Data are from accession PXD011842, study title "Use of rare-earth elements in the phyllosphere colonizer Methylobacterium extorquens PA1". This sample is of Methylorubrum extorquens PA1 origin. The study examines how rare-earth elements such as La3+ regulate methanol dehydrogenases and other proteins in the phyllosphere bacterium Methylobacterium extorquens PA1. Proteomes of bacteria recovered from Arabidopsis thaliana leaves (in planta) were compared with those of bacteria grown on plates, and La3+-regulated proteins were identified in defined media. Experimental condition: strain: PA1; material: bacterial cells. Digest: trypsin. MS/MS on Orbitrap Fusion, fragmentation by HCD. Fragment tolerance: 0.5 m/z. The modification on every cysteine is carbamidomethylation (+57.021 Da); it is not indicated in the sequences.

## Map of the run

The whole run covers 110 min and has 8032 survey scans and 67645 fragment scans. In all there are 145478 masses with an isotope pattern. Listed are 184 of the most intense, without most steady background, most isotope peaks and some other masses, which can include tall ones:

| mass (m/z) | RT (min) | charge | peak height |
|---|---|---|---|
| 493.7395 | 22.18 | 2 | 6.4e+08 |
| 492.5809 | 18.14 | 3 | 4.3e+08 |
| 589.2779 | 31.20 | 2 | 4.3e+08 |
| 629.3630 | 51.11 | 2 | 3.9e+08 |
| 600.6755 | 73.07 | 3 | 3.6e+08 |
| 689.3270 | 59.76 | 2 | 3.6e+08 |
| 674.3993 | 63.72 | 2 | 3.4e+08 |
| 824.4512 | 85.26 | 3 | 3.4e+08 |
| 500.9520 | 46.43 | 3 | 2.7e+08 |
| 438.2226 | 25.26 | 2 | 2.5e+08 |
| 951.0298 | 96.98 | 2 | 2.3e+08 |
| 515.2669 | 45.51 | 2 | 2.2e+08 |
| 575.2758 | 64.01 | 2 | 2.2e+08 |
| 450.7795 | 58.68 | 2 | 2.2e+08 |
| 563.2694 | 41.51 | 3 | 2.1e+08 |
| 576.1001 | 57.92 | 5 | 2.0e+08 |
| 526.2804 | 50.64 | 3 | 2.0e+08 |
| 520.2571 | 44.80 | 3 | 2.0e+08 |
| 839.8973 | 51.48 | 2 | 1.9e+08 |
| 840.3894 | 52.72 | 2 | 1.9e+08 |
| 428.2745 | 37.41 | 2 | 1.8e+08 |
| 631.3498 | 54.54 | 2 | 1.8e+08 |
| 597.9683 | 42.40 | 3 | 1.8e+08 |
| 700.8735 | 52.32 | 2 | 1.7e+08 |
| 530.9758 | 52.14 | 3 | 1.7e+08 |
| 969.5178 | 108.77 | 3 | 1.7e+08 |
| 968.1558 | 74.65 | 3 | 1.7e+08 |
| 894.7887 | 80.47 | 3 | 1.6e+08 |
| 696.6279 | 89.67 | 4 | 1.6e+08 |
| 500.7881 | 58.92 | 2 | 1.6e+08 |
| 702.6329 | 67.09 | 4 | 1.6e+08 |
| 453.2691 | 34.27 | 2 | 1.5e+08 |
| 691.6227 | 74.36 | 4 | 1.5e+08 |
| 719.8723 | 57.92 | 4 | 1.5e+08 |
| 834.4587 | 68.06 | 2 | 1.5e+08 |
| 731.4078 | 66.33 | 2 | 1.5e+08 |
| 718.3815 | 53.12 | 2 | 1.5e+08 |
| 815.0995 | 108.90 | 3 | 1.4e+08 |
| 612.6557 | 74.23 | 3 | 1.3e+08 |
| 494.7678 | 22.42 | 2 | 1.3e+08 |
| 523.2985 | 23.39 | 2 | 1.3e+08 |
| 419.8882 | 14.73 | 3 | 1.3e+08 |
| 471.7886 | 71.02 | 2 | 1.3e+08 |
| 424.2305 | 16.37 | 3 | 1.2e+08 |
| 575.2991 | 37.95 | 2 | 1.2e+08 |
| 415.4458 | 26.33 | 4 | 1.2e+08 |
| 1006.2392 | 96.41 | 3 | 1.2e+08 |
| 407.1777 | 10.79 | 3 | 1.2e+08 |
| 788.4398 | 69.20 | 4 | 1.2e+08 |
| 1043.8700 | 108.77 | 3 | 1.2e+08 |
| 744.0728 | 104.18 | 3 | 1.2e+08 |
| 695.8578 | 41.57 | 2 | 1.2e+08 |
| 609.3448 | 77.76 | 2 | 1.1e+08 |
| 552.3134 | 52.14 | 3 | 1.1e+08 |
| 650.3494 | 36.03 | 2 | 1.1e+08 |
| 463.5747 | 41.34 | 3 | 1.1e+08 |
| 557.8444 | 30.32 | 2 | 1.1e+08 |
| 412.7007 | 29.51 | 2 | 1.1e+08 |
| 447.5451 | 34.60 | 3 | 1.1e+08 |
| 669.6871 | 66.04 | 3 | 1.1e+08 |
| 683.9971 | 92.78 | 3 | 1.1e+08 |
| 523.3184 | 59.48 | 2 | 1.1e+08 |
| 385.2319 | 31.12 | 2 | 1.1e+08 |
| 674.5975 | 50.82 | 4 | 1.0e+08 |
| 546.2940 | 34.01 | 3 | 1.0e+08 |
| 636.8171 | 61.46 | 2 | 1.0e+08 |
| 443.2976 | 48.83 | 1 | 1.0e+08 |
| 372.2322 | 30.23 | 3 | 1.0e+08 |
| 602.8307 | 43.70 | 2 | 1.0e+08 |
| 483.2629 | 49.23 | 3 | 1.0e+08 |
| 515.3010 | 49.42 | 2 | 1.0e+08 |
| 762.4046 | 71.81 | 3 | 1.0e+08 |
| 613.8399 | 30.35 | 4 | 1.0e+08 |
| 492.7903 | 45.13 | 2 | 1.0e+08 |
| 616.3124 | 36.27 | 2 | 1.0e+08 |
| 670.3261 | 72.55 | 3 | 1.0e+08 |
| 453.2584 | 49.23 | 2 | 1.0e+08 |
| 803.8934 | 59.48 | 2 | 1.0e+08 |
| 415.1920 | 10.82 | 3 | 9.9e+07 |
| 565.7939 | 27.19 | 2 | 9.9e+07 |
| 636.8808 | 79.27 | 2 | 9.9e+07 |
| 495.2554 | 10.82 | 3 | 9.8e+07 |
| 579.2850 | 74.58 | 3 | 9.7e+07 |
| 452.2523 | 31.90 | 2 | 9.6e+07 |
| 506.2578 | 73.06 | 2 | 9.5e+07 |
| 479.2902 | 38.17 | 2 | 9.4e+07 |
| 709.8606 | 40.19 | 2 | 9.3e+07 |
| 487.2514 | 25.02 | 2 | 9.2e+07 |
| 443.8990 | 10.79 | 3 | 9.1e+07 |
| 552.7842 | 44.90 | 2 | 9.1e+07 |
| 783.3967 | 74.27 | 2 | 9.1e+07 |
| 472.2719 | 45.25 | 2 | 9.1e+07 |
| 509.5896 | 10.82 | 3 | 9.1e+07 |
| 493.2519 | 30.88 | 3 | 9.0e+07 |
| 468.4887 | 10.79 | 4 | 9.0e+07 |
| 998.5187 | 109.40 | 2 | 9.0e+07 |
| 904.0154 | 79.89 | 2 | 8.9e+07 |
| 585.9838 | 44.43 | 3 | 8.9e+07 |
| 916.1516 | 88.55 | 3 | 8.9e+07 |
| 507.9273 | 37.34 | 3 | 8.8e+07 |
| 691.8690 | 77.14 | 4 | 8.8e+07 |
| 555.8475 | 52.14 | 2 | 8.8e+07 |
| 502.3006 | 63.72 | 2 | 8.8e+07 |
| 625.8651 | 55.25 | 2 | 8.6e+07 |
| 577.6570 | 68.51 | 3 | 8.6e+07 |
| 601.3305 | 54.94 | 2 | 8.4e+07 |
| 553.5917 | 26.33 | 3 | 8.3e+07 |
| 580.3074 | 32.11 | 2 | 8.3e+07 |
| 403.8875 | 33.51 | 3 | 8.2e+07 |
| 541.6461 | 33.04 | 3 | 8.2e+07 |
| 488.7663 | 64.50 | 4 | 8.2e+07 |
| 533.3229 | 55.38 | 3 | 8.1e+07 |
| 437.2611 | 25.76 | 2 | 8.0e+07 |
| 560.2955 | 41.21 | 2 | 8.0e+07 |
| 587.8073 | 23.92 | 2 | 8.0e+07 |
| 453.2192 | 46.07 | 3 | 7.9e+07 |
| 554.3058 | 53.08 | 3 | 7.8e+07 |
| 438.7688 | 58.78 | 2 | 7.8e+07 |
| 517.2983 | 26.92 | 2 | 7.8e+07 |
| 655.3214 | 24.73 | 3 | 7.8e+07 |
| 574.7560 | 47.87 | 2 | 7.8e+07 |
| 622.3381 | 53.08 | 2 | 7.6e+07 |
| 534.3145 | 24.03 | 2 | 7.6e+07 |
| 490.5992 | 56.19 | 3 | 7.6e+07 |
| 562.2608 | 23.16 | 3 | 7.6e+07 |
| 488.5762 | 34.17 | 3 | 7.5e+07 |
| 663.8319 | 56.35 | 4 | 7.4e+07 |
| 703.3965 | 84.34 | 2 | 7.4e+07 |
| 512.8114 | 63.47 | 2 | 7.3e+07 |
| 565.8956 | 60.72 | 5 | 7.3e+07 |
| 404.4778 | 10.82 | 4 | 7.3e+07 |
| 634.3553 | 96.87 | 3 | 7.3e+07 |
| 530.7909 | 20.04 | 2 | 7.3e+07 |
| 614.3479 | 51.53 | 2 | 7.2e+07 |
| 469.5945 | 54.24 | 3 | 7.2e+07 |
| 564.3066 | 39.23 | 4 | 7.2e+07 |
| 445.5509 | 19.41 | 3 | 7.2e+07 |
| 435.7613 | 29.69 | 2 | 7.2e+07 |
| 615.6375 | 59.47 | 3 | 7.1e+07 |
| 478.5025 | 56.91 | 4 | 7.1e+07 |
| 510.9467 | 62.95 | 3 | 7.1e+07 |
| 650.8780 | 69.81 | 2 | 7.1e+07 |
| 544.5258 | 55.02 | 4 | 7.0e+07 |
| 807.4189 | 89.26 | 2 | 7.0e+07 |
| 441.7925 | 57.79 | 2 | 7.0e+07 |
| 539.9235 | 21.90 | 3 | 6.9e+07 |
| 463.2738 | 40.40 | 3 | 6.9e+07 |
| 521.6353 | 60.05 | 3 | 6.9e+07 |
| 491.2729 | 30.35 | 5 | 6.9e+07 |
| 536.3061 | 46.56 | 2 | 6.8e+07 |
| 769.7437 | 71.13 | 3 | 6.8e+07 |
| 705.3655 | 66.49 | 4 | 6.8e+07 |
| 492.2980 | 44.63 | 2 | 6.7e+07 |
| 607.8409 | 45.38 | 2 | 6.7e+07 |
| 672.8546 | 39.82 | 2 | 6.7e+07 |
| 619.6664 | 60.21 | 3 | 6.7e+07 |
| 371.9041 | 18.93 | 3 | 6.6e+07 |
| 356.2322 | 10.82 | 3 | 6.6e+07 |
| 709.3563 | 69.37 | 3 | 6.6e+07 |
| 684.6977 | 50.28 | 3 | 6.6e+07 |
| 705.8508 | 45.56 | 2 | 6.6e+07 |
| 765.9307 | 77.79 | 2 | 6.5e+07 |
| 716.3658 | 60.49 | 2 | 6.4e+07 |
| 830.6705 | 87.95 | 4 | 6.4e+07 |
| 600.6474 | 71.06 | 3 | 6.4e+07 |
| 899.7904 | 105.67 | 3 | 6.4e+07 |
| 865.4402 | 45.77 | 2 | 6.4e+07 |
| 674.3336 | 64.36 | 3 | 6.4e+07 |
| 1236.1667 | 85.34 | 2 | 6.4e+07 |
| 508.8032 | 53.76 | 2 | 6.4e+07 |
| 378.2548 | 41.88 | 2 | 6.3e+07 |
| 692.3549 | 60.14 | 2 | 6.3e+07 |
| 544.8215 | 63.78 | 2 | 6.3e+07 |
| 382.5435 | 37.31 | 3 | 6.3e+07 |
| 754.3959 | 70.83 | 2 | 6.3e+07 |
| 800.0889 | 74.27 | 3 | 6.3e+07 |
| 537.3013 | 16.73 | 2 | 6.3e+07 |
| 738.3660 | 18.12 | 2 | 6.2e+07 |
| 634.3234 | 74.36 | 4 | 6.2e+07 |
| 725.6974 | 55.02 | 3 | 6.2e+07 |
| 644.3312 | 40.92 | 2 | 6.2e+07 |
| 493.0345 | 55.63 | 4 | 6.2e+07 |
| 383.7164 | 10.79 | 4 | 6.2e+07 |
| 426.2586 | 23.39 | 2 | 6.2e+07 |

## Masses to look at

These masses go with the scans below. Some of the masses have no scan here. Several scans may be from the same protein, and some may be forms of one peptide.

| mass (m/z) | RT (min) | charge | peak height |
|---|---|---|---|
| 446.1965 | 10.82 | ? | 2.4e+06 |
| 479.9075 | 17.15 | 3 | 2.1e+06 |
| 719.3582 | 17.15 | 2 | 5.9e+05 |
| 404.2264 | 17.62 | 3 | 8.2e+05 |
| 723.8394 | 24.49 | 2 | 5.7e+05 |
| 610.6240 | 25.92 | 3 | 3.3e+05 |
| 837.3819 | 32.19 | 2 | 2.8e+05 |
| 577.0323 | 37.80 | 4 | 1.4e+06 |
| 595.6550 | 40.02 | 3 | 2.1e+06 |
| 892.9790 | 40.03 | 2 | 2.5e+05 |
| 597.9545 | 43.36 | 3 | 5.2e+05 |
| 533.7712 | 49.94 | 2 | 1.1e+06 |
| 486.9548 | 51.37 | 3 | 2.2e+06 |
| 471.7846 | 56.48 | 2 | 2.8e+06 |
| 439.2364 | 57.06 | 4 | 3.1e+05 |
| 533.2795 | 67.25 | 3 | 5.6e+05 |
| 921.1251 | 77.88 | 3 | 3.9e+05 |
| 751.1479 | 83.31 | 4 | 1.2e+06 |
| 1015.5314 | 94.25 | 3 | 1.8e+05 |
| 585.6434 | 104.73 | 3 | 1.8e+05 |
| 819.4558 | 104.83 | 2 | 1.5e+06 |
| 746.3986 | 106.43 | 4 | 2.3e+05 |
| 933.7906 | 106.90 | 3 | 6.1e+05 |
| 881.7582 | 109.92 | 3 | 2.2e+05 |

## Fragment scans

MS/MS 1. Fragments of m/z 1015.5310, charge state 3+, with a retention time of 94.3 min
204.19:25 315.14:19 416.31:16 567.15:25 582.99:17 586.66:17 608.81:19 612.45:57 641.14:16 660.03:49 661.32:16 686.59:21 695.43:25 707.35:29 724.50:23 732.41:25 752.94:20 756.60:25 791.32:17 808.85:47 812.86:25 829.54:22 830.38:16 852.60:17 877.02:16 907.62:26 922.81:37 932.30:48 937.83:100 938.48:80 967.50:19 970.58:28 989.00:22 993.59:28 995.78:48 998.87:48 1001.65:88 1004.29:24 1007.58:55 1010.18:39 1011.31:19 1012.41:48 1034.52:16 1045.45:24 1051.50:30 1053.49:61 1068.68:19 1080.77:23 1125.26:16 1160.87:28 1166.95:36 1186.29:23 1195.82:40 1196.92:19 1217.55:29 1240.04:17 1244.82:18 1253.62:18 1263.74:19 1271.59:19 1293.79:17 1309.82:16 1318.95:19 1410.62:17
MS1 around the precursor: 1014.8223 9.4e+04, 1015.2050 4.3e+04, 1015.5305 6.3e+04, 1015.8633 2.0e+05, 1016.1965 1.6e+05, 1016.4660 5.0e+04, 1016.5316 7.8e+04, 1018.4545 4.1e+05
Best match: (+43.01)-AFDDNTVHLSLTANPSHLEIVDPVVLGK
Conf.: 0.30
Annotated peaks: 1053.49 is b19++; 612.45 is y6+; 660.03 is y12++ or b18+++; 932.30 is b17++; 808.85 is y15++; 1051.50 is y20++ or y10-NH3+; 1217.55 is b22++; 707.35 is b6+; 1160.87 is y22-H2O++; 204.19 is y2+; 989.00 is b18++; 1068.68 is y10+; 1318.95 is y12+; 1410.62 is b13-H2O+; 416.31 is y4+

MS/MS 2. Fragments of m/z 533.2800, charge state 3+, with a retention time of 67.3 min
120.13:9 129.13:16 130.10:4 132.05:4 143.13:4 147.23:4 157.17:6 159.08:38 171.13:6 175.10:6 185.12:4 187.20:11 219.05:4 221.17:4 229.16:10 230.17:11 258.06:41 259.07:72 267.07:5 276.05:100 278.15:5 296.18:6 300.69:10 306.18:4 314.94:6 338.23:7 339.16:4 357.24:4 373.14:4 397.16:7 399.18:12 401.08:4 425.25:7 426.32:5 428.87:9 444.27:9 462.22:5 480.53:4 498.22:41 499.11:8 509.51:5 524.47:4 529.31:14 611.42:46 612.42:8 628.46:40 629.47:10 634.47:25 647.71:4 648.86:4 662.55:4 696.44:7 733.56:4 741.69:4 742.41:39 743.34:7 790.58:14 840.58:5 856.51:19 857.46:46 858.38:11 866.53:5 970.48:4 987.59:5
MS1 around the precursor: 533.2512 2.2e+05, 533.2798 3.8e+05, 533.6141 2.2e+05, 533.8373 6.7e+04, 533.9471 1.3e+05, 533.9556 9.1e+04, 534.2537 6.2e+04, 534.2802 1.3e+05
Best match: FGKPVVIDMLCYR
Conf.: 0.99
Annotated peaks: 857.46 is y6+; 611.42 is y4+; 498.22 is y3+; 628.46 is b6+; 742.41 is y5+; 856.51 is b8+; 529.31 is b5+; 187.20 is b2-H2O+; 858.38 is y6+ isotope; 629.47 is b6+ isotope; 120.13 is F immonium; 428.87 is b8++; 612.42 is y4+ isotope; 499.11 is y3+ isotope; 338.23 is y2+; 743.34 is y5+ isotope; 314.94 is b6++; 175.10 is y1+; 157.17 is y1-H2O+; 987.59 is b9+; 970.48 is y7+; 741.69 is b7+

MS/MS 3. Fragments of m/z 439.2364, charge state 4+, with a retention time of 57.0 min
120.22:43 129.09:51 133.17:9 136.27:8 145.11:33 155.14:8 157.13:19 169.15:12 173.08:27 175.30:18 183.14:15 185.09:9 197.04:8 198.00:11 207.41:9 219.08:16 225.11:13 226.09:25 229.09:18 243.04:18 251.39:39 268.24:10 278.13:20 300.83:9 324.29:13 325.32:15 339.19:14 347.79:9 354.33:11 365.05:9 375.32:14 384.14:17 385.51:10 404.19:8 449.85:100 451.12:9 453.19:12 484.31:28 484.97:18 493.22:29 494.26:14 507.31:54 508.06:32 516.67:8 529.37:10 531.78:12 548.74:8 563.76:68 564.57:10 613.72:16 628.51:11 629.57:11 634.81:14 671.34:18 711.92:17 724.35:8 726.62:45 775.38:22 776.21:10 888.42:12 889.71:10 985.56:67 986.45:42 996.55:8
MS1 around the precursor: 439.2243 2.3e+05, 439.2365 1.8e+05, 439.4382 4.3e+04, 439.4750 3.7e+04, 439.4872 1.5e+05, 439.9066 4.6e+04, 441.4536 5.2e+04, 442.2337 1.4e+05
Relative to scan 2, the neutral mass is about 156.10 Da heavier. Shared peaks include that scan's b5+, b6+ and y1+.
Best match: FGKPVVIDMLCYRR
Conf.: 0.99
Annotated peaks: 449.85 is y6++; 563.76 is y8++; 507.31 is y7++; 120.22 is F immonium; 775.38 is y12++; 157.13 is y1-H2O+; 175.30 is y1+; 613.72 is y9++; 628.51 is b6+; 529.37 is b5+; 724.35 is b7-NH3+; 136.27 is Y immonium

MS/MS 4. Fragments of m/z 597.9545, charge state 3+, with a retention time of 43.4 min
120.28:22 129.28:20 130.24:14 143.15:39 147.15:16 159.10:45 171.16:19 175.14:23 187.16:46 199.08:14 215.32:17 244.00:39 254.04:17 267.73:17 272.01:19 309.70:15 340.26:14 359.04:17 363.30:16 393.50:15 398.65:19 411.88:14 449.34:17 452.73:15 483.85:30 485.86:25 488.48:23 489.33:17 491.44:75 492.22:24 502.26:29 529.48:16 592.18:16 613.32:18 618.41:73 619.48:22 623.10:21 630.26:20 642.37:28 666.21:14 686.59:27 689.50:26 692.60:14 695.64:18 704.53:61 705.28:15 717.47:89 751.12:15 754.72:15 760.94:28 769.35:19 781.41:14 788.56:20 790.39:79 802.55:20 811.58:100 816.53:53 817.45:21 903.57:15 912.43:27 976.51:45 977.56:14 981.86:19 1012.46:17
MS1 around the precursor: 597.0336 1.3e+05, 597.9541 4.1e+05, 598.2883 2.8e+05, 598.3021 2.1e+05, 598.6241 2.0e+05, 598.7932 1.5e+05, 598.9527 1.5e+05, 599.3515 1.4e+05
Best match: FRNAEVVWCQEEPK
Conf.: 0.99
Annotated peaks: 717.47 is b6+; 790.39 is y6+; 618.41 is b5+; 816.53 is b7+; 187.16 is y3++; 976.51 is y7+; 159.10 is W immonium; 502.26 is y4+; 689.50 is a6+; 619.48 is b5+ isotope; 817.45 is b7+ isotope; 630.26 is y5+; 613.32 is y5-NH3+; 147.15 is y1+; 592.18 is precursor-H2O+++; 309.70 is b5++; 977.56 is y7+ isotope

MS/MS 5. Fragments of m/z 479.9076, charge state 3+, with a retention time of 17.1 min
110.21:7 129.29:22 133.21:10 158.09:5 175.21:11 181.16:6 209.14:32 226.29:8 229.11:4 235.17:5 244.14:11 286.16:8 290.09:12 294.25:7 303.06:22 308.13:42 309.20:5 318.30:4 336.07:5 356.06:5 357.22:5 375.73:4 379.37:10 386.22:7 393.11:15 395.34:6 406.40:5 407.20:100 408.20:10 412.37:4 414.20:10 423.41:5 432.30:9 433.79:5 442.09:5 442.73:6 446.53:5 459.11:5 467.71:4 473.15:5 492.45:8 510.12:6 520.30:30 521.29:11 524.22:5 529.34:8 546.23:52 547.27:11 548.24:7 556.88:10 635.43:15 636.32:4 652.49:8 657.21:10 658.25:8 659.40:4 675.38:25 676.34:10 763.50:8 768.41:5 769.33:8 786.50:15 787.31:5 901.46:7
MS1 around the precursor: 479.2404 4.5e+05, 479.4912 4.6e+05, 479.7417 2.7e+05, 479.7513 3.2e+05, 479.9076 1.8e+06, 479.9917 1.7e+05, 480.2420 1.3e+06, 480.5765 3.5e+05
Best match: HAVVIDQENEQR
Conf.: 0.99
Annotated peaks: 407.20 is b4+; 546.23 is y4+; 308.13 is b3+; 209.14 is b2+; 520.30 is b5+; 675.38 is y5+; 303.06 is y2+; 635.43 is b6+; 290.09 is b3-H2O+; 175.21 is y1+; 547.27 is y4+ isotope; 521.29 is b5+ isotope; 414.20 is y3-H2O+; 676.34 is y5+ isotope; 556.88 is y9-H2O++; 408.20 is b4+ isotope; 657.21 is y5-H2O+; 432.30 is y3+; 529.34 is y4-NH3+; 763.50 is b7+; 286.16 is y2-NH3+; 181.16 is a2+; 158.09 is y1-NH3+; 318.30 is b6++; 636.32 is b6+ isotope

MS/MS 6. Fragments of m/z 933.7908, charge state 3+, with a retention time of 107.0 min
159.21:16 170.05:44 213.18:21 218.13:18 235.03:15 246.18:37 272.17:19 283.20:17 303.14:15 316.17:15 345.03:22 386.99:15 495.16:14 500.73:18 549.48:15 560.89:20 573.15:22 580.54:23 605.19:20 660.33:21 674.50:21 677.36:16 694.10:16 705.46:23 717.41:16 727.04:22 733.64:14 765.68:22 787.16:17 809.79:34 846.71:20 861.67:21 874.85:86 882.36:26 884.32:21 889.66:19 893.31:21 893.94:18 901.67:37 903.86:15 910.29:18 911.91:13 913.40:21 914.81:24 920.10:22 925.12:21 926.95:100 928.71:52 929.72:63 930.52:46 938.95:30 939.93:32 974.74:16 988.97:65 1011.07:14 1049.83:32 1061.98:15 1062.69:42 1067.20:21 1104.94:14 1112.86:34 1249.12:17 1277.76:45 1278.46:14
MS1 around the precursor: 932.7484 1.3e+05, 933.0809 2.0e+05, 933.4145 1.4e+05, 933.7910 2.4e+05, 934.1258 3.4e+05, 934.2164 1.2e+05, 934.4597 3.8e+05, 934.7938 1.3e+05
Best match: NMGSWTFVEPYLDWVLGQAGSASKR
Conf.: 0.90
Annotated peaks: 874.85 is y16++; 988.97 is y18++; 1277.76 is y23++; 246.18 is b2+; 1112.86 is y20++; 938.95 is y17++; 913.40 is b15++; 660.33 is b6-NH3+; 861.67 is y9+; 605.19 is y6+; 218.13 is a2+; 1249.12 is y22++ or b23++; 974.74 is y10+; 677.36 is b6+; 159.21 is W immonium; 303.14 is y2+ or b3+; 1061.98 is y19++

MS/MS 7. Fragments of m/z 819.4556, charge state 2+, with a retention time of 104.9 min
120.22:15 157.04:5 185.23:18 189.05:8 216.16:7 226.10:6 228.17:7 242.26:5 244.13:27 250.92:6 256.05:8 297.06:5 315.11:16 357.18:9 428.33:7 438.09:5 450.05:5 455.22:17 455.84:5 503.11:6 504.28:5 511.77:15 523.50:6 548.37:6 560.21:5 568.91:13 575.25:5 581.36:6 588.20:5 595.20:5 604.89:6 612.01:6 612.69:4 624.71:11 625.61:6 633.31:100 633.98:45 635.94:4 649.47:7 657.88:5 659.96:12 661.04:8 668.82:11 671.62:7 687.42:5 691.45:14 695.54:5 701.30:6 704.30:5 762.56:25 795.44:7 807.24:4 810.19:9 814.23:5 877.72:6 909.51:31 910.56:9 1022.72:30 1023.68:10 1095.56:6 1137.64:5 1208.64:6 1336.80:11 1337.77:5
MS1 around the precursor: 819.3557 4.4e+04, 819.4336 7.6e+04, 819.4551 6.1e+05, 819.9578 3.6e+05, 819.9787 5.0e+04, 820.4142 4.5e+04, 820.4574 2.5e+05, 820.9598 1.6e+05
Best match: HLAQLQAFLNEALAV
Conf.: 0.99
Annotated peaks: 633.31 is b11++; 909.51 is b8+; 1022.72 is b9+; 762.56 is b7+; 120.22 is F immonium; 511.77 is b9++; 691.45 is b6+; 568.91 is b10++; 668.82 is b12++; 1336.80 is b12+; 1023.68 is b9+ isotope; 910.56 is b8+ isotope; 189.05 is y2+; 1337.77 is b12+ isotope

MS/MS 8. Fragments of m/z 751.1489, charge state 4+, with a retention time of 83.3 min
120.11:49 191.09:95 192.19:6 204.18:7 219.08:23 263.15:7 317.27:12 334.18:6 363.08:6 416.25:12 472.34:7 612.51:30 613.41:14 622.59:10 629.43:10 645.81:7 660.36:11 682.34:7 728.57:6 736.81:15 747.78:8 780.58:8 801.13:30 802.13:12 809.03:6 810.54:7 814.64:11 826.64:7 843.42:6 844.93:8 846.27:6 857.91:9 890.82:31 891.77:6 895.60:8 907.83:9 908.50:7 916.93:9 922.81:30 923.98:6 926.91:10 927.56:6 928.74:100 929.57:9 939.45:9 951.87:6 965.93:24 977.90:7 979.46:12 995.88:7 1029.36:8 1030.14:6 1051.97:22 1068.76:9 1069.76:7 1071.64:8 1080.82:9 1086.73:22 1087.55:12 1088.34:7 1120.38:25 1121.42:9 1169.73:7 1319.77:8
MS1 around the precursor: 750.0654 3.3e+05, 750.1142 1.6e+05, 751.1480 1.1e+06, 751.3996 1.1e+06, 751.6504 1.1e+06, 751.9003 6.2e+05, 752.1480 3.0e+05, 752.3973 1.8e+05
Best match: AFDDNTVHLSLTANPSHLEIVDPVVLGK
Conf.: 0.98
Annotated peaks: 928.74 is y26+++; 191.09 is a2+; 120.11 is F immonium; 612.51 is y6+; 1120.38 is y21++; 219.08 is b2+; 1051.97 is y20++; 613.41 is y6+ isotope; 317.27 is y3+; 416.25 is y4+; 1068.76 is y10+; 939.45 is y9+; 844.93 is y16++; 826.64 is y8+; 1069.76 is y10+ isotope; 977.90 is y27+++; 1169.73 is y22++; 204.18 is y2+; 951.87 is y18++; 809.03 is y15++; 334.18 is b3+

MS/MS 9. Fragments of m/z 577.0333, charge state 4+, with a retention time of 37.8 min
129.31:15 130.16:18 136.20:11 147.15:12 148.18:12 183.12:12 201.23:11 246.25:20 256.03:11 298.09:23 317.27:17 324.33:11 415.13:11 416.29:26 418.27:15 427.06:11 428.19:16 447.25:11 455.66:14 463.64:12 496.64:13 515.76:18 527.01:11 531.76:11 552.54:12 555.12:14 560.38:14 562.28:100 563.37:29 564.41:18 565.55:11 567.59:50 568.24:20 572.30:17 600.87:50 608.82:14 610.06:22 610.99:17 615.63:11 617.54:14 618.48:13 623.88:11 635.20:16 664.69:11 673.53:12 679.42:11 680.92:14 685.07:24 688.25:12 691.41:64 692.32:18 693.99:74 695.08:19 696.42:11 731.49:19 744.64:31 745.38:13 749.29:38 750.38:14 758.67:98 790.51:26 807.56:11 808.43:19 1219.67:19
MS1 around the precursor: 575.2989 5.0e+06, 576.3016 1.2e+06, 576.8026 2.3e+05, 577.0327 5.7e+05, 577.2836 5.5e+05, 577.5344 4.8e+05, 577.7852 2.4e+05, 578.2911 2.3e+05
Best match: AVFHEFKGGSASPAEVEGSGDVK
Conf.: 0.99
Annotated peaks: 562.28 is y6+; 758.67 is b15++; 693.99 is b14++; 691.41 is y7+; 600.87 is b12-H2O++; 563.37 is y6+ isotope; 790.51 is y8+; 685.07 is b14-H2O++; 610.06 is b12++; 246.25 is y2+; 731.49 is b6+; 130.16 is y1-NH3+; 692.32 is y7+ isotope; 418.27 is y4+; 147.15 is y1+

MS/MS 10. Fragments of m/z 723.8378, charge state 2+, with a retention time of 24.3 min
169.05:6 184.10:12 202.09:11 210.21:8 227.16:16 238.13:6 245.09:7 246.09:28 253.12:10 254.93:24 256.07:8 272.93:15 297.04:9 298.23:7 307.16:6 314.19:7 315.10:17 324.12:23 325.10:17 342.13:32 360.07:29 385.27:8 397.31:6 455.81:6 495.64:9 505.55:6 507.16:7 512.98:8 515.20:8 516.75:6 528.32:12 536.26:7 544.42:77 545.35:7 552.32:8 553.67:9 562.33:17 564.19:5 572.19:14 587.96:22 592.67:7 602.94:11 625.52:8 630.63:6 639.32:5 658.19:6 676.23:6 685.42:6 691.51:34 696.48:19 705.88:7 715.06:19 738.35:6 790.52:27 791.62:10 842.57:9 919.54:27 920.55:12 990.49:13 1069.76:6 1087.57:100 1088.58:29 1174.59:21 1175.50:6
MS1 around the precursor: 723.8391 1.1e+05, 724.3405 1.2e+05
Relative to scan 9, the neutral mass is about 858.44 Da lighter. The peaks in common include scan 9's y2+, y6+, y7+ and y8+.
Best match: GGSASPAEVEGSGDVK
Conf.: 0.99
Annotated peaks: 1087.57 is y11+; 544.42 is y11++; 691.51 is y7+; 342.13 is b5-H2O+; 1088.58 is y11+ isotope; 360.07 is b5+; 246.09 is y2+; 919.54 is y9+; 790.52 is y8+; 587.96 is y12++; 1174.59 is y12+; 715.06 is precursor-H2O++; 562.33 is y6+; 272.93 is b4+; 990.49 is y10+; 184.10 is b3-H2O+; 920.55 is y9+ isotope; 528.32 is b7+; 202.09 is b3+; 791.62 is y8+ isotope; 245.09 is a4+; 1175.50 is y12+ isotope; 505.55 is y5+; 738.35 is b9-H2O+; 639.32 is b8-H2O+

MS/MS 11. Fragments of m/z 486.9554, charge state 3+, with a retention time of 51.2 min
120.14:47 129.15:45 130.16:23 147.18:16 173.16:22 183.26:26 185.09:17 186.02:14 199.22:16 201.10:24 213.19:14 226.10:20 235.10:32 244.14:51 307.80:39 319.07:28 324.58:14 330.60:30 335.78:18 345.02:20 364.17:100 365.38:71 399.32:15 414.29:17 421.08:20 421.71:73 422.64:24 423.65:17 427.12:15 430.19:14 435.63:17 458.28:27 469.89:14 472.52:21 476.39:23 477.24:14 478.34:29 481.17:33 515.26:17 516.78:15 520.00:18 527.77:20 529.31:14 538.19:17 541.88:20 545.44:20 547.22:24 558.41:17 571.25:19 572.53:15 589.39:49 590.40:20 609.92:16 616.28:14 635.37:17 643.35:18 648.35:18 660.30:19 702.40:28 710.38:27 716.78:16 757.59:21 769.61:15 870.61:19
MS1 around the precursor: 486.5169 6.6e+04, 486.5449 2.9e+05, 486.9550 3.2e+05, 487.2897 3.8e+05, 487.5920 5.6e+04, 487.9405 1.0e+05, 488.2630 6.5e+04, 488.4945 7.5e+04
Best match: DFRKPLILMTPK
Conf.: 0.99
Annotated peaks: 244.14 is y2+; 589.39 is y5+; 120.14 is F immonium; 129.15 is y1-H2O+; 481.17 is precursor-H2O+++; 235.10 is a2+; 702.40 is y6+; 458.28 is y4-H2O+; 547.22 is b4+; 476.39 is y4+; 757.59 is b6+; 590.40 is y5+ isotope; 870.61 is b7+; 147.18 is y1+; 529.31 is b4-H2O+

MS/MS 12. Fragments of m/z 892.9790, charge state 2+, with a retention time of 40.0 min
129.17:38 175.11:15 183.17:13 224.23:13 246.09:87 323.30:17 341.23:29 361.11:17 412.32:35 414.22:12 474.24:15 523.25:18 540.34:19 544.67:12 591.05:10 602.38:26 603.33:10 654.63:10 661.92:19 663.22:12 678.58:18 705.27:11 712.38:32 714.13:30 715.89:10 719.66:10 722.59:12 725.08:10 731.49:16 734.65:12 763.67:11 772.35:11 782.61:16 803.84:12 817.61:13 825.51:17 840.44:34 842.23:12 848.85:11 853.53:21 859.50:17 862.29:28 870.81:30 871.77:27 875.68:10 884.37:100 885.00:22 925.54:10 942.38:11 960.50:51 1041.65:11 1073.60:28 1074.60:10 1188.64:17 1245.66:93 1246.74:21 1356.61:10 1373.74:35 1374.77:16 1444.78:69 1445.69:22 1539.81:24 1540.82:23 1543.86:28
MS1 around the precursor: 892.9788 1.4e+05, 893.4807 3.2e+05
Best match: KLVAQGDLTQEQLDAR
Conf.: 0.99
Annotated peaks: 884.37 is precursor-H2O++; 1245.66 is y11+; 246.09 is y2+; 1444.78 is y13+; 960.50 is y8+; 1373.74 is y12+; 412.32 is b4+; 712.38 is b7+; 341.23 is b3+; 1543.86 is y14+; 1073.60 is y9+; 602.38 is y5+; 1539.81 is b14+; 1540.82 is b14+ isotope; 1445.69 is y13+ isotope; 1246.74 is y11+ isotope; 540.34 is b5+; 523.25 is b5-NH3+; 361.11 is y3+; 825.51 is b8+; 1188.64 is y10+; 859.50 is y7+; 323.30 is b3-H2O+; 1374.77 is y12+ isotope; 731.49 is y6+; 175.11 is y1+; 474.24 is y4+; 224.23 is b2-H2O+; 772.35 is y14++; 603.33 is y5+ isotope; 1074.60 is y9+ isotope

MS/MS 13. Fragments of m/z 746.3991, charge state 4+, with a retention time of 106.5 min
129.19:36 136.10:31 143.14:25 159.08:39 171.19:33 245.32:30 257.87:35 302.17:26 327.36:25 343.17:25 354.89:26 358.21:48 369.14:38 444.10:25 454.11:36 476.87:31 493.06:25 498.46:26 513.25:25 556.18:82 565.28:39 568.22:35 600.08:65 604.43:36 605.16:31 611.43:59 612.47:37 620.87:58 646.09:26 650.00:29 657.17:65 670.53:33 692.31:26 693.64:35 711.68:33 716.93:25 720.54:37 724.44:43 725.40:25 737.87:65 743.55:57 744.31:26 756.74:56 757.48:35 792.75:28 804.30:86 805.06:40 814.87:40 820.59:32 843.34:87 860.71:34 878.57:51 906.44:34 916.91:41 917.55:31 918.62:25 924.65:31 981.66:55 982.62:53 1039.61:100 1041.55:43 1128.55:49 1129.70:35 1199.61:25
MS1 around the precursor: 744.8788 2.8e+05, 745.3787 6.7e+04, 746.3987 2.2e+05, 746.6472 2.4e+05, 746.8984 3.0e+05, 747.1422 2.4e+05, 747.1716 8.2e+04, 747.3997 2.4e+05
Best match: AKAVETGVGIDWATAEALAFGSLLIEGHR
Conf.: 0.99
Annotated peaks: 843.34 is y16++; 657.17 is b7+ or y12++; 611.43 is y5+; 981.66 is y9+; 878.57 is y17++; 1128.55 is y10+; 1041.55 is b11+; 724.44 is y6+; 159.08 is W immonium; 369.14 is y3+; 1129.70 is y10+ isotope; 924.65 is y8+; 136.10 is b3++; 650.00 is b13++; 792.75 is y15++; 692.31 is y13++ or b14-NH3++; 498.46 is y4+; 725.40 is y6+ isotope; 1199.61 is y11+

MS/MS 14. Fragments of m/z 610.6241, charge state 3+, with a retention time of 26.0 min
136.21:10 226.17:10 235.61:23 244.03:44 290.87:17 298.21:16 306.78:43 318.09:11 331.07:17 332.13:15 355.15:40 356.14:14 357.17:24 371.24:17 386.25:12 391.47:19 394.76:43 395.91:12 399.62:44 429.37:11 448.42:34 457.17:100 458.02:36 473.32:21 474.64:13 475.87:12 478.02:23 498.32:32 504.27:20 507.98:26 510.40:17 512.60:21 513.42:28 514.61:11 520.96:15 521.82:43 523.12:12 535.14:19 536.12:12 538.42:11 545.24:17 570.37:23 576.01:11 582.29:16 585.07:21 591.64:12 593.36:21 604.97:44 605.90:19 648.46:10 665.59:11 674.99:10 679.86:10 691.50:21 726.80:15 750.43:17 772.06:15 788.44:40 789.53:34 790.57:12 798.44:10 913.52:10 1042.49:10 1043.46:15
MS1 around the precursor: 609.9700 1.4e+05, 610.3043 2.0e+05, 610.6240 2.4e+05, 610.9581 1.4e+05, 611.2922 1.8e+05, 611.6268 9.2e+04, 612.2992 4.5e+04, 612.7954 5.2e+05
Best match: RFGHNEGDEPAFTQPK
Conf.: 0.99
Annotated peaks: 457.17 is b8++; 604.97 is precursor-H2O+++; 244.03 is y2+; 399.62 is b7++; 521.82 is b9++; 394.76 is y7++; 306.78 is b5++; 788.44 is y7+; 448.42 is b8-H2O++; 498.32 is b4+; 570.37 is b10++; 691.50 is y6+; 473.32 is y4+; 545.24 is y10++; 371.24 is b6++; 1042.49 is b9+; 913.52 is b8+; 226.17 is y2-H2O+; 798.44 is b7+

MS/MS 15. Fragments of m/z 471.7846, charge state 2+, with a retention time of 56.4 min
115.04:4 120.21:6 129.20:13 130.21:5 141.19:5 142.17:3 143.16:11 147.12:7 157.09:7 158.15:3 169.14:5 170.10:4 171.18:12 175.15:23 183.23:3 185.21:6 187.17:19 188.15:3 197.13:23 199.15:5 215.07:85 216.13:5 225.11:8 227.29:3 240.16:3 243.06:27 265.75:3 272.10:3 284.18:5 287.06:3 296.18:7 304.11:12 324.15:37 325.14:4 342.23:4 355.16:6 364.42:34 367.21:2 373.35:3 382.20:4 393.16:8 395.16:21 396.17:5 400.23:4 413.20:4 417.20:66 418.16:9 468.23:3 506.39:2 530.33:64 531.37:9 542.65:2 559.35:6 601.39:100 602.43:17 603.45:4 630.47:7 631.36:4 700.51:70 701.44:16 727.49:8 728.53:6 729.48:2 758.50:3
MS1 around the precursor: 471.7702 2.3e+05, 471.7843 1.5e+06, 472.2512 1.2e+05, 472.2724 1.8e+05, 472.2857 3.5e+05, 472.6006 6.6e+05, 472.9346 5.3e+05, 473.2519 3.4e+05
Best match: EIVAILER
Conf.: 0.99
Annotated peaks: 601.39 is y5+; 215.07 is a2+; 700.51 is y6+; 417.20 is y3+; 530.33 is y4+; 324.15 is b3-H2O+; 243.06 is b2+; 175.15 is y1+; 395.16 is b4-H2O+; 602.43 is y5+ isotope; 701.44 is y6+ isotope; 304.11 is y2+; 418.16 is y3+ isotope; 531.37 is y4+ isotope; 225.11 is b2-H2O+; 157.09 is y1-H2O+; 396.17 is b4-H2O+ isotope; 413.20 is b4+; 400.23 is y3-NH3+; 342.23 is b3+

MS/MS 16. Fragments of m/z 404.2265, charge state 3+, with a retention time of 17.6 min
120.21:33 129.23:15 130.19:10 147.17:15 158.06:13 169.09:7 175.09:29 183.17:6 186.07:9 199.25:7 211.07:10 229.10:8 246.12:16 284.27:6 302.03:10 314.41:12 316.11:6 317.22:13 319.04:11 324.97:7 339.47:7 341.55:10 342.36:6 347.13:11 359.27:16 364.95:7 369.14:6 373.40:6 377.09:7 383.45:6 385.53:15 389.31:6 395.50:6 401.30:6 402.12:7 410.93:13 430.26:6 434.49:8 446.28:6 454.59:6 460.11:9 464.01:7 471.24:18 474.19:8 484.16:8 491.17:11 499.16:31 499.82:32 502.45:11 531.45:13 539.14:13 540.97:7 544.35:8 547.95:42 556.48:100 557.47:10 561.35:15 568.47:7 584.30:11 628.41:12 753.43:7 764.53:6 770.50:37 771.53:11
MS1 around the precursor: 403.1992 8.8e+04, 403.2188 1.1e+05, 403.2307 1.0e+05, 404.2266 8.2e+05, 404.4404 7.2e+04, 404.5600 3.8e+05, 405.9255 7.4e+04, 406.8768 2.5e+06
Best match: VNARPENALAR
Conf.: 0.99
Annotated peaks: 556.48 is y10++; 770.50 is y7+; 499.16 is y9++; 175.09 is y1+; 359.27 is y3+; 246.12 is y2+; 158.06 is y1-NH3+; 771.53 is y7+ isotope; 186.07 is a2+; 544.35 is y5+; 229.10 is y2-NH3+; 464.01 is y8++; 430.26 is y4+

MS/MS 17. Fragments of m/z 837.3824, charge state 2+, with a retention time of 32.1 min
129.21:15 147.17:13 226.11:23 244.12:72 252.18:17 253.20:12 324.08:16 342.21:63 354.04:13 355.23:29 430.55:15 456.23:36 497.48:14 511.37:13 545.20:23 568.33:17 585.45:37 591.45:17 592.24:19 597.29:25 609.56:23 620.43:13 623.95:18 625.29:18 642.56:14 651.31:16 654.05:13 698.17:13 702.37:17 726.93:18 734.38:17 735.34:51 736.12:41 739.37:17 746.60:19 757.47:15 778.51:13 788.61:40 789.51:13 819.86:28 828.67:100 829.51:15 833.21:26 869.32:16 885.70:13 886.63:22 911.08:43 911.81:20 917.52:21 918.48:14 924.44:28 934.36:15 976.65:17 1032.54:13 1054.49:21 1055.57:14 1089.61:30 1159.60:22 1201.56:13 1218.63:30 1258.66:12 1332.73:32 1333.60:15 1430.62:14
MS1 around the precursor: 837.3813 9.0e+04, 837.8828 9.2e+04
Relative to scan 14, the neutral mass is about 156.10 Da lighter. Shared peaks include scan 14's y2+ and y7+. Moved by the same mass: scan 14's b4+ to 342.21 (b3+ here), b8+ to 757.47 (b7+ here).
Best match: FGHNEGDEPAFTQPK
Conf.: 0.99
Annotated peaks: 828.67 is precursor-H2O++; 244.12 is y2+; 342.21 is b3+; 735.34 is y13++; 788.61 is y7+; 585.45 is b5+; 456.23 is b4+; 1332.73 is y12+; 1218.63 is y11+; 1089.61 is y10+; 355.23 is y3-NH3+; 917.52 is y8+; 1054.49 is b10+; 625.29 is b6-NH3+; 568.33 is b5-NH3+; 739.37 is b7-H2O+; 869.32 is b8-NH3+; 129.21 is y1-H2O+; 1333.60 is y12+ isotope; 757.47 is b7+; 1055.57 is b10+ isotope; 1430.62 is b13+; 918.48 is y8+ isotope; 147.17 is y1+; 1032.54 is y9+; 620.43 is y5+; 1201.56 is b11+; 789.51 is y7+ isotope

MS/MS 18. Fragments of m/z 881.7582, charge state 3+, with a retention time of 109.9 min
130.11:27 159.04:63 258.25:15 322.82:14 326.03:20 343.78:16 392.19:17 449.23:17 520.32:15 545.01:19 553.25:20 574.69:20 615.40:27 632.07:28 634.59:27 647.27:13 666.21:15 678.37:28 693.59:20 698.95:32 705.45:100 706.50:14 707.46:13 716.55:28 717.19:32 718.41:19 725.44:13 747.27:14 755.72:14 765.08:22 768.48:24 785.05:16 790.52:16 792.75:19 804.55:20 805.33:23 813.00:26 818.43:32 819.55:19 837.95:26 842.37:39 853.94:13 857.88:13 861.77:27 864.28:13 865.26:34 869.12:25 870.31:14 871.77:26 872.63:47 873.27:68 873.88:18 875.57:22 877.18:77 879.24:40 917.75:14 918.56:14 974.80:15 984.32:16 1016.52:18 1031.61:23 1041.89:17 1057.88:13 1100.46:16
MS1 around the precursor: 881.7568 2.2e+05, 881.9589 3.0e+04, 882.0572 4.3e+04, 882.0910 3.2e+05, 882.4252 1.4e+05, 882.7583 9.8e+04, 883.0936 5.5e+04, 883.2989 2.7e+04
Compared with scan 6, the neutral mass is about 156.10 Da lighter. Moved by the same mass, divided by the ion's charge: scan 6's y6+ to 449.23 (y5+ here), y9+ to 705.45 (y8+ here), y10+ to 818.43 (y9+ here), y19++ to 984.32 (y18++ here).
Best match: NMGSWTFVEPYLDWVLGQAGSASK
Conf.: 0.90
Annotated peaks: 705.45 is y8+; 159.04 is W immonium; 818.43 is y9+; 130.11 is y1-NH3+; 819.55 is y9+ isotope; 392.19 is y4+; 449.23 is y5+; 984.32 is y18++; 520.32 is y6+; 706.50 is y8+ isotope; 864.28 is b14++

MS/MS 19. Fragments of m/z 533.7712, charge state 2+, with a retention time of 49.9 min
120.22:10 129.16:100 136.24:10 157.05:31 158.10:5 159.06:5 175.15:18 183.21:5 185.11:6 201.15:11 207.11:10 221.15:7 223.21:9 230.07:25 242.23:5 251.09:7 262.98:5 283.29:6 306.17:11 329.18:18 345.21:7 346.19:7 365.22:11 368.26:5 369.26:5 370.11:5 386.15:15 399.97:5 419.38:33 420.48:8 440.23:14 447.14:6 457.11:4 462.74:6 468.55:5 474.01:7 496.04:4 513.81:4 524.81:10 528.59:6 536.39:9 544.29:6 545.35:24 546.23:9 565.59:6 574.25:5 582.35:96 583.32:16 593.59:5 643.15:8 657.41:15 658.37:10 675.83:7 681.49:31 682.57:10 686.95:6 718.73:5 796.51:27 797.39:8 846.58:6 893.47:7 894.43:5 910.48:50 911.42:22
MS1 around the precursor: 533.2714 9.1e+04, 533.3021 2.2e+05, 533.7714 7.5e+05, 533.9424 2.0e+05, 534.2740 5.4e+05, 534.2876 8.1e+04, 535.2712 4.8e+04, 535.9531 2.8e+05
Best match: GVNDVYLMR
Conf.: 0.99
Annotated peaks: 129.16 is a2+; 582.35 is y4+; 910.48 is y7+; 419.38 is y3+; 157.05 is b2+; 681.49 is y5+; 796.51 is y6+; 911.42 is y7+ isotope; 175.15 is y1+; 583.32 is y4+ isotope; 386.15 is b4+; 306.17 is y2+; 136.24 is Y immonium; 682.57 is y5+ isotope; 524.81 is precursor-H2O++; 797.39 is y6+ isotope; 420.48 is y3+ isotope; 893.47 is y7-NH3+; 369.26 is b4-NH3+; 368.26 is b4-H2O+

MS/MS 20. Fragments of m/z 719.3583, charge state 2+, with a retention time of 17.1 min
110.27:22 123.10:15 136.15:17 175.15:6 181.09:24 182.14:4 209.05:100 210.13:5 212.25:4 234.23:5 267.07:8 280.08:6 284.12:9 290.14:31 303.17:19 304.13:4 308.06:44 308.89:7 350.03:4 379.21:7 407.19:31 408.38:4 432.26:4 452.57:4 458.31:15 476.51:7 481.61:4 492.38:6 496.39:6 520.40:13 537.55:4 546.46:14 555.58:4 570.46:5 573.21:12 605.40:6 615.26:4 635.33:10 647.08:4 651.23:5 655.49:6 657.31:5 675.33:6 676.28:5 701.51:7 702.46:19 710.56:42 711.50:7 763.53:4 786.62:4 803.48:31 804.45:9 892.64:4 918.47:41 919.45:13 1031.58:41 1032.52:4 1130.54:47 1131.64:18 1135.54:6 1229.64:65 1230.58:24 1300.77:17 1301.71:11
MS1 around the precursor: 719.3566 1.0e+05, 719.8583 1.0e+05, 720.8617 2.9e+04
The same neutral mass as scan 5, in a different charge state and at about the same time. Recurring here: scan 5's b5+, b6+, b7+, y1+, y2+, y3+, y4+ and y5+.
Best match: HAVVIDQENEQR
Conf.: 0.99
Annotated peaks: 209.05 is b2+; 1229.64 is y10+; 1130.54 is y9+; 308.06 is b3+; 710.56 is precursor-H2O++; 1031.58 is y8+; 918.47 is y7+; 290.14 is b3-H2O+; 803.48 is y6+; 407.19 is b4+; 181.09 is a2+; 1230.58 is y10+ isotope; 303.17 is y2+; 1131.64 is y9+ isotope; 1300.77 is y11+; 546.46 is y4+; 520.40 is b5+; 919.45 is y7+ isotope; 1301.71 is y11+ isotope; 635.33 is b6+; 804.45 is y6+ isotope; 379.21 is a4+; 175.15 is y1+; 1135.54 is b10+; 492.38 is a5+; 280.08 is a3+; 675.33 is y5+; 657.31 is y5-H2O+; 1032.52 is y8+ isotope; 408.38 is b4+ isotope; 615.26 is y10++; 432.26 is y3+; 892.64 is b8+; 763.53 is b7+

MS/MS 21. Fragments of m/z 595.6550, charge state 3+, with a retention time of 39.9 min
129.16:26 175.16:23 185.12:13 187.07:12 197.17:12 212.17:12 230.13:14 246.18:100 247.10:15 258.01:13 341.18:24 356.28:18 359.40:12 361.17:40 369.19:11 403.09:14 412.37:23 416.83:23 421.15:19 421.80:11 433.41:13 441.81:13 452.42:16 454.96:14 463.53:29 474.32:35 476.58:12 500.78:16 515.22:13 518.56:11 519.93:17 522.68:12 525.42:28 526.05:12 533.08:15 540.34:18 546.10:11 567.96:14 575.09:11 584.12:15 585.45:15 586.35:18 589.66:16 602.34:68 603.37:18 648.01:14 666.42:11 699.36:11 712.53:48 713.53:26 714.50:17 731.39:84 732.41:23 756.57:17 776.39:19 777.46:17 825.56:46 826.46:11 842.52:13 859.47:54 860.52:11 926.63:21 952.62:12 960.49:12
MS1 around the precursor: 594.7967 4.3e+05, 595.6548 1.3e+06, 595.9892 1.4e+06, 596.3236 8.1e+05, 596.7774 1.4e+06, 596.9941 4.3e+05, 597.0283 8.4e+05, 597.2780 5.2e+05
The same neutral mass as scan 12, at another charge and at about the same time. Shared peaks include that scan's y1+, y2+, y3+, y4+, y5+, y6+, y7+ and y8+.
Best match: KLVAQGDLTQEQLDAR
Conf.: 0.99
Annotated peaks: 246.18 is y2+; 731.39 is y6+; 602.34 is y5+; 859.47 is y7+; 712.53 is b7+; 825.56 is b8+; 361.17 is y3+; 474.32 is y4+; 713.53 is b7+ isotope; 412.37 is b4+; 175.16 is y1+; 732.41 is y6+ isotope; 926.63 is b9+; 603.37 is y5+ isotope; 540.34 is b5+; 454.96 is b9-H2O++; 960.49 is y8+; 860.52 is y7+ isotope; 826.46 is b8+ isotope

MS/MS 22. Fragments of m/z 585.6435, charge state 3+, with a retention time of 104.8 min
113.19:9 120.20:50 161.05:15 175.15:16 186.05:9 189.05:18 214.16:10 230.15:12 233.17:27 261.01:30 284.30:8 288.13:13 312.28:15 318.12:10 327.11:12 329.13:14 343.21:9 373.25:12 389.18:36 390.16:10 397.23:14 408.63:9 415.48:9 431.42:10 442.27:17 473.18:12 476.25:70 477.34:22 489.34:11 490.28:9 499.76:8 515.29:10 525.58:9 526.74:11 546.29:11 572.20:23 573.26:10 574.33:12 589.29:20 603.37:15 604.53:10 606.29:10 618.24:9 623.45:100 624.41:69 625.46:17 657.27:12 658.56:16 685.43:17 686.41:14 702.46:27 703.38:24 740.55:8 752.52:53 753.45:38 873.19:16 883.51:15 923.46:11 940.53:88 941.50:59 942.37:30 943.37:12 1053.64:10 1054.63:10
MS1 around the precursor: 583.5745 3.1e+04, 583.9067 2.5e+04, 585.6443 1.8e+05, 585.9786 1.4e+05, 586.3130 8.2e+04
Best match: IFLDNVLGMEFSTIR
Conf.: 0.99
Annotated peaks: 623.45 is y5+; 940.53 is y8+; 476.25 is y4+; 941.50 is y8+ isotope; 752.52 is y6+; 120.20 is F immonium; 389.18 is y3+; 261.01 is b2+; 702.46 is b6+; 233.17 is a2+; 477.34 is y4+ isotope; 442.27 is y7++; 685.43 is b6-NH3+; 175.15 is y1+; 603.37 is b5+; 883.51 is y7+; 312.28 is y5++; 288.13 is y2+; 489.34 is b4+; 1053.64 is y9+; 390.16 is y3+ isotope; 408.63 is b7++

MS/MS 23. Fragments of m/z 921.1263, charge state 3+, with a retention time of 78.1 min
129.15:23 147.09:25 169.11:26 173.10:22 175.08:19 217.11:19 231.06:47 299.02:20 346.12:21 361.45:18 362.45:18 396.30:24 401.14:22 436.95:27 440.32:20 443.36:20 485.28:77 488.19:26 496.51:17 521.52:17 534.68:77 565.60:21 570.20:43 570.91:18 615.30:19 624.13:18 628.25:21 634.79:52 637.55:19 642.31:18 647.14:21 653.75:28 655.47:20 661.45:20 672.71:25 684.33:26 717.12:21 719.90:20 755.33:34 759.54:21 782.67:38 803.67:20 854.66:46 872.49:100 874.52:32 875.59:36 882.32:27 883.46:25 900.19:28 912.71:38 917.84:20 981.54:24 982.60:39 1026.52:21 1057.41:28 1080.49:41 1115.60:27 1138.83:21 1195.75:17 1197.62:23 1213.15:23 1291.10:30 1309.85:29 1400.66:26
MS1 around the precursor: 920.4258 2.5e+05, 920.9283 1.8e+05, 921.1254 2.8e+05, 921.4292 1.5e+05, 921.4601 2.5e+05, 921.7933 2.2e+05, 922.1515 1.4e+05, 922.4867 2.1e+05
Best match: AQHVGVGEDAVAPVDGGRATDRIEADR
Conf.: 0.30
Annotated peaks: 1080.49 is b22++; 874.52 is y7+; 1057.41 is y20++; 169.11 is b3++; 1213.15 is y24++; 759.54 is y6+; 175.08 is y1+

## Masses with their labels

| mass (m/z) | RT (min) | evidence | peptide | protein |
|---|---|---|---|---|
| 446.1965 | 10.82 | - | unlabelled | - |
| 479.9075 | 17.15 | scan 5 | HAVVIDQENEQR | 2-oxoglutarate dehydrogenase E1 component (A0AAX3WMK6) |
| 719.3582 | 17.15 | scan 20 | HAVVIDQENEQR | 2-oxoglutarate dehydrogenase E1 component (A0AAX3WMK6) |
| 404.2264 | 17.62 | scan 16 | VNARPENALAR | Class I SAM-dependent methyltransferase (A0AAX3WNS5) |
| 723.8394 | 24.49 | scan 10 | GGSASPAEVEGSGDVK | 2-oxoglutarate dehydrogenase E1 component (A0AAX3WMK6) |
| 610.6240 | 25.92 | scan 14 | RFGHNEGDEPAFTQPK | 2-oxoglutarate dehydrogenase E1 component (A0AAX3WMK6) |
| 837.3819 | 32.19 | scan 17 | FGHNEGDEPAFTQPK | 2-oxoglutarate dehydrogenase E1 component (A0AAX3WMK6) |
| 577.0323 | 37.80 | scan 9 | AVFHEFKGGSASPAEVEGSGDVK | 2-oxoglutarate dehydrogenase E1 component (A0AAX3WMK6) |
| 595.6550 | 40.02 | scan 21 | KLVAQGDLTQEQLDAR | 2-oxoglutarate dehydrogenase E1 component (A0AAX3WMK6) |
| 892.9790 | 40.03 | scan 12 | KLVAQGDLTQEQLDAR | 2-oxoglutarate dehydrogenase E1 component (A0AAX3WMK6) |
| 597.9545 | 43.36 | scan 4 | FRNAEVVWCQEEPK | 2-oxoglutarate dehydrogenase E1 component (A0AAX3WMK6) |
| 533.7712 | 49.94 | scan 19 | GVNDVYLMR | 2-oxoglutarate dehydrogenase E1 component (A0AAX3WMK6) |
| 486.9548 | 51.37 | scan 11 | DFRKPLILMTPK | 2-oxoglutarate dehydrogenase E1 component (A0AAX3WMK6) |
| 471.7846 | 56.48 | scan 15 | EIVAILER | 2-oxoglutarate dehydrogenase E1 component (A0AAX3WMK6) |
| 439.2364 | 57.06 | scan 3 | FGKPVVIDMLCYRR | 2-oxoglutarate dehydrogenase E1 component (A0AAX3WMK6) |
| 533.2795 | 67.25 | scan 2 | FGKPVVIDMLCYR | 2-oxoglutarate dehydrogenase E1 component (A0AAX3WMK6) |
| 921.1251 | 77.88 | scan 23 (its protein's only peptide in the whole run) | AQHVGVGEDAVAPVDGGRATDRIEADR (only a guess) | Uncharacterized protein (A0A2N9AVZ3), if the peptide is right (rests on one peptide) |
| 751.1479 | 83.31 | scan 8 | AFDDNTVHLSLTANPSHLEIVDPVVLGK | 2-oxoglutarate dehydrogenase E1 component (A0AAX3WMK6) |
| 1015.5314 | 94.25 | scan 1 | (+43.01)-AFDDNTVHLSLTANPSHLEIVDPVVLGK (only a guess) | 2-oxoglutarate dehydrogenase E1 component (A0AAX3WMK6), if the peptide is right |
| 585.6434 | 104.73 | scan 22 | IFLDNVLGMEFSTIR | 2-oxoglutarate dehydrogenase E1 component (A0AAX3WMK6) |
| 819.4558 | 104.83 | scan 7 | HLAQLQAFLNEALAV | 2-oxoglutarate dehydrogenase E1 component (A0AAX3WMK6) |
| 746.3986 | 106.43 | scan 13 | AKAVETGVGIDWATAEALAFGSLLIEGHR | 2-oxoglutarate dehydrogenase E1 component (A0AAX3WMK6) |
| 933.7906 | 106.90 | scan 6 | NMGSWTFVEPYLDWVLGQAGSASKR | 2-oxoglutarate dehydrogenase E1 component (A0AAX3WMK6) |
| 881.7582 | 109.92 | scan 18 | NMGSWTFVEPYLDWVLGQAGSASK | 2-oxoglutarate dehydrogenase E1 component (A0AAX3WMK6) |

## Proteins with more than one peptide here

- Scans 2, 3, 4, 5, 6, 7, 8, 9, 10, 11, 12, 13, 14, 15, 17, 18, 19, 20, 21 and 22: 18 peptides of 2-oxoglutarate dehydrogenase E1 component (KEC54_09435, A0AAX3WMK6, Methylorubrum extorquens). These scans cover residues 180-202, 319-341, 351-378, 490-518, 536-551, 634-662, 679-690, 820-831, 897-905, 924-962 and 982-996 of its 996 residues. Scan 1 may belong here too.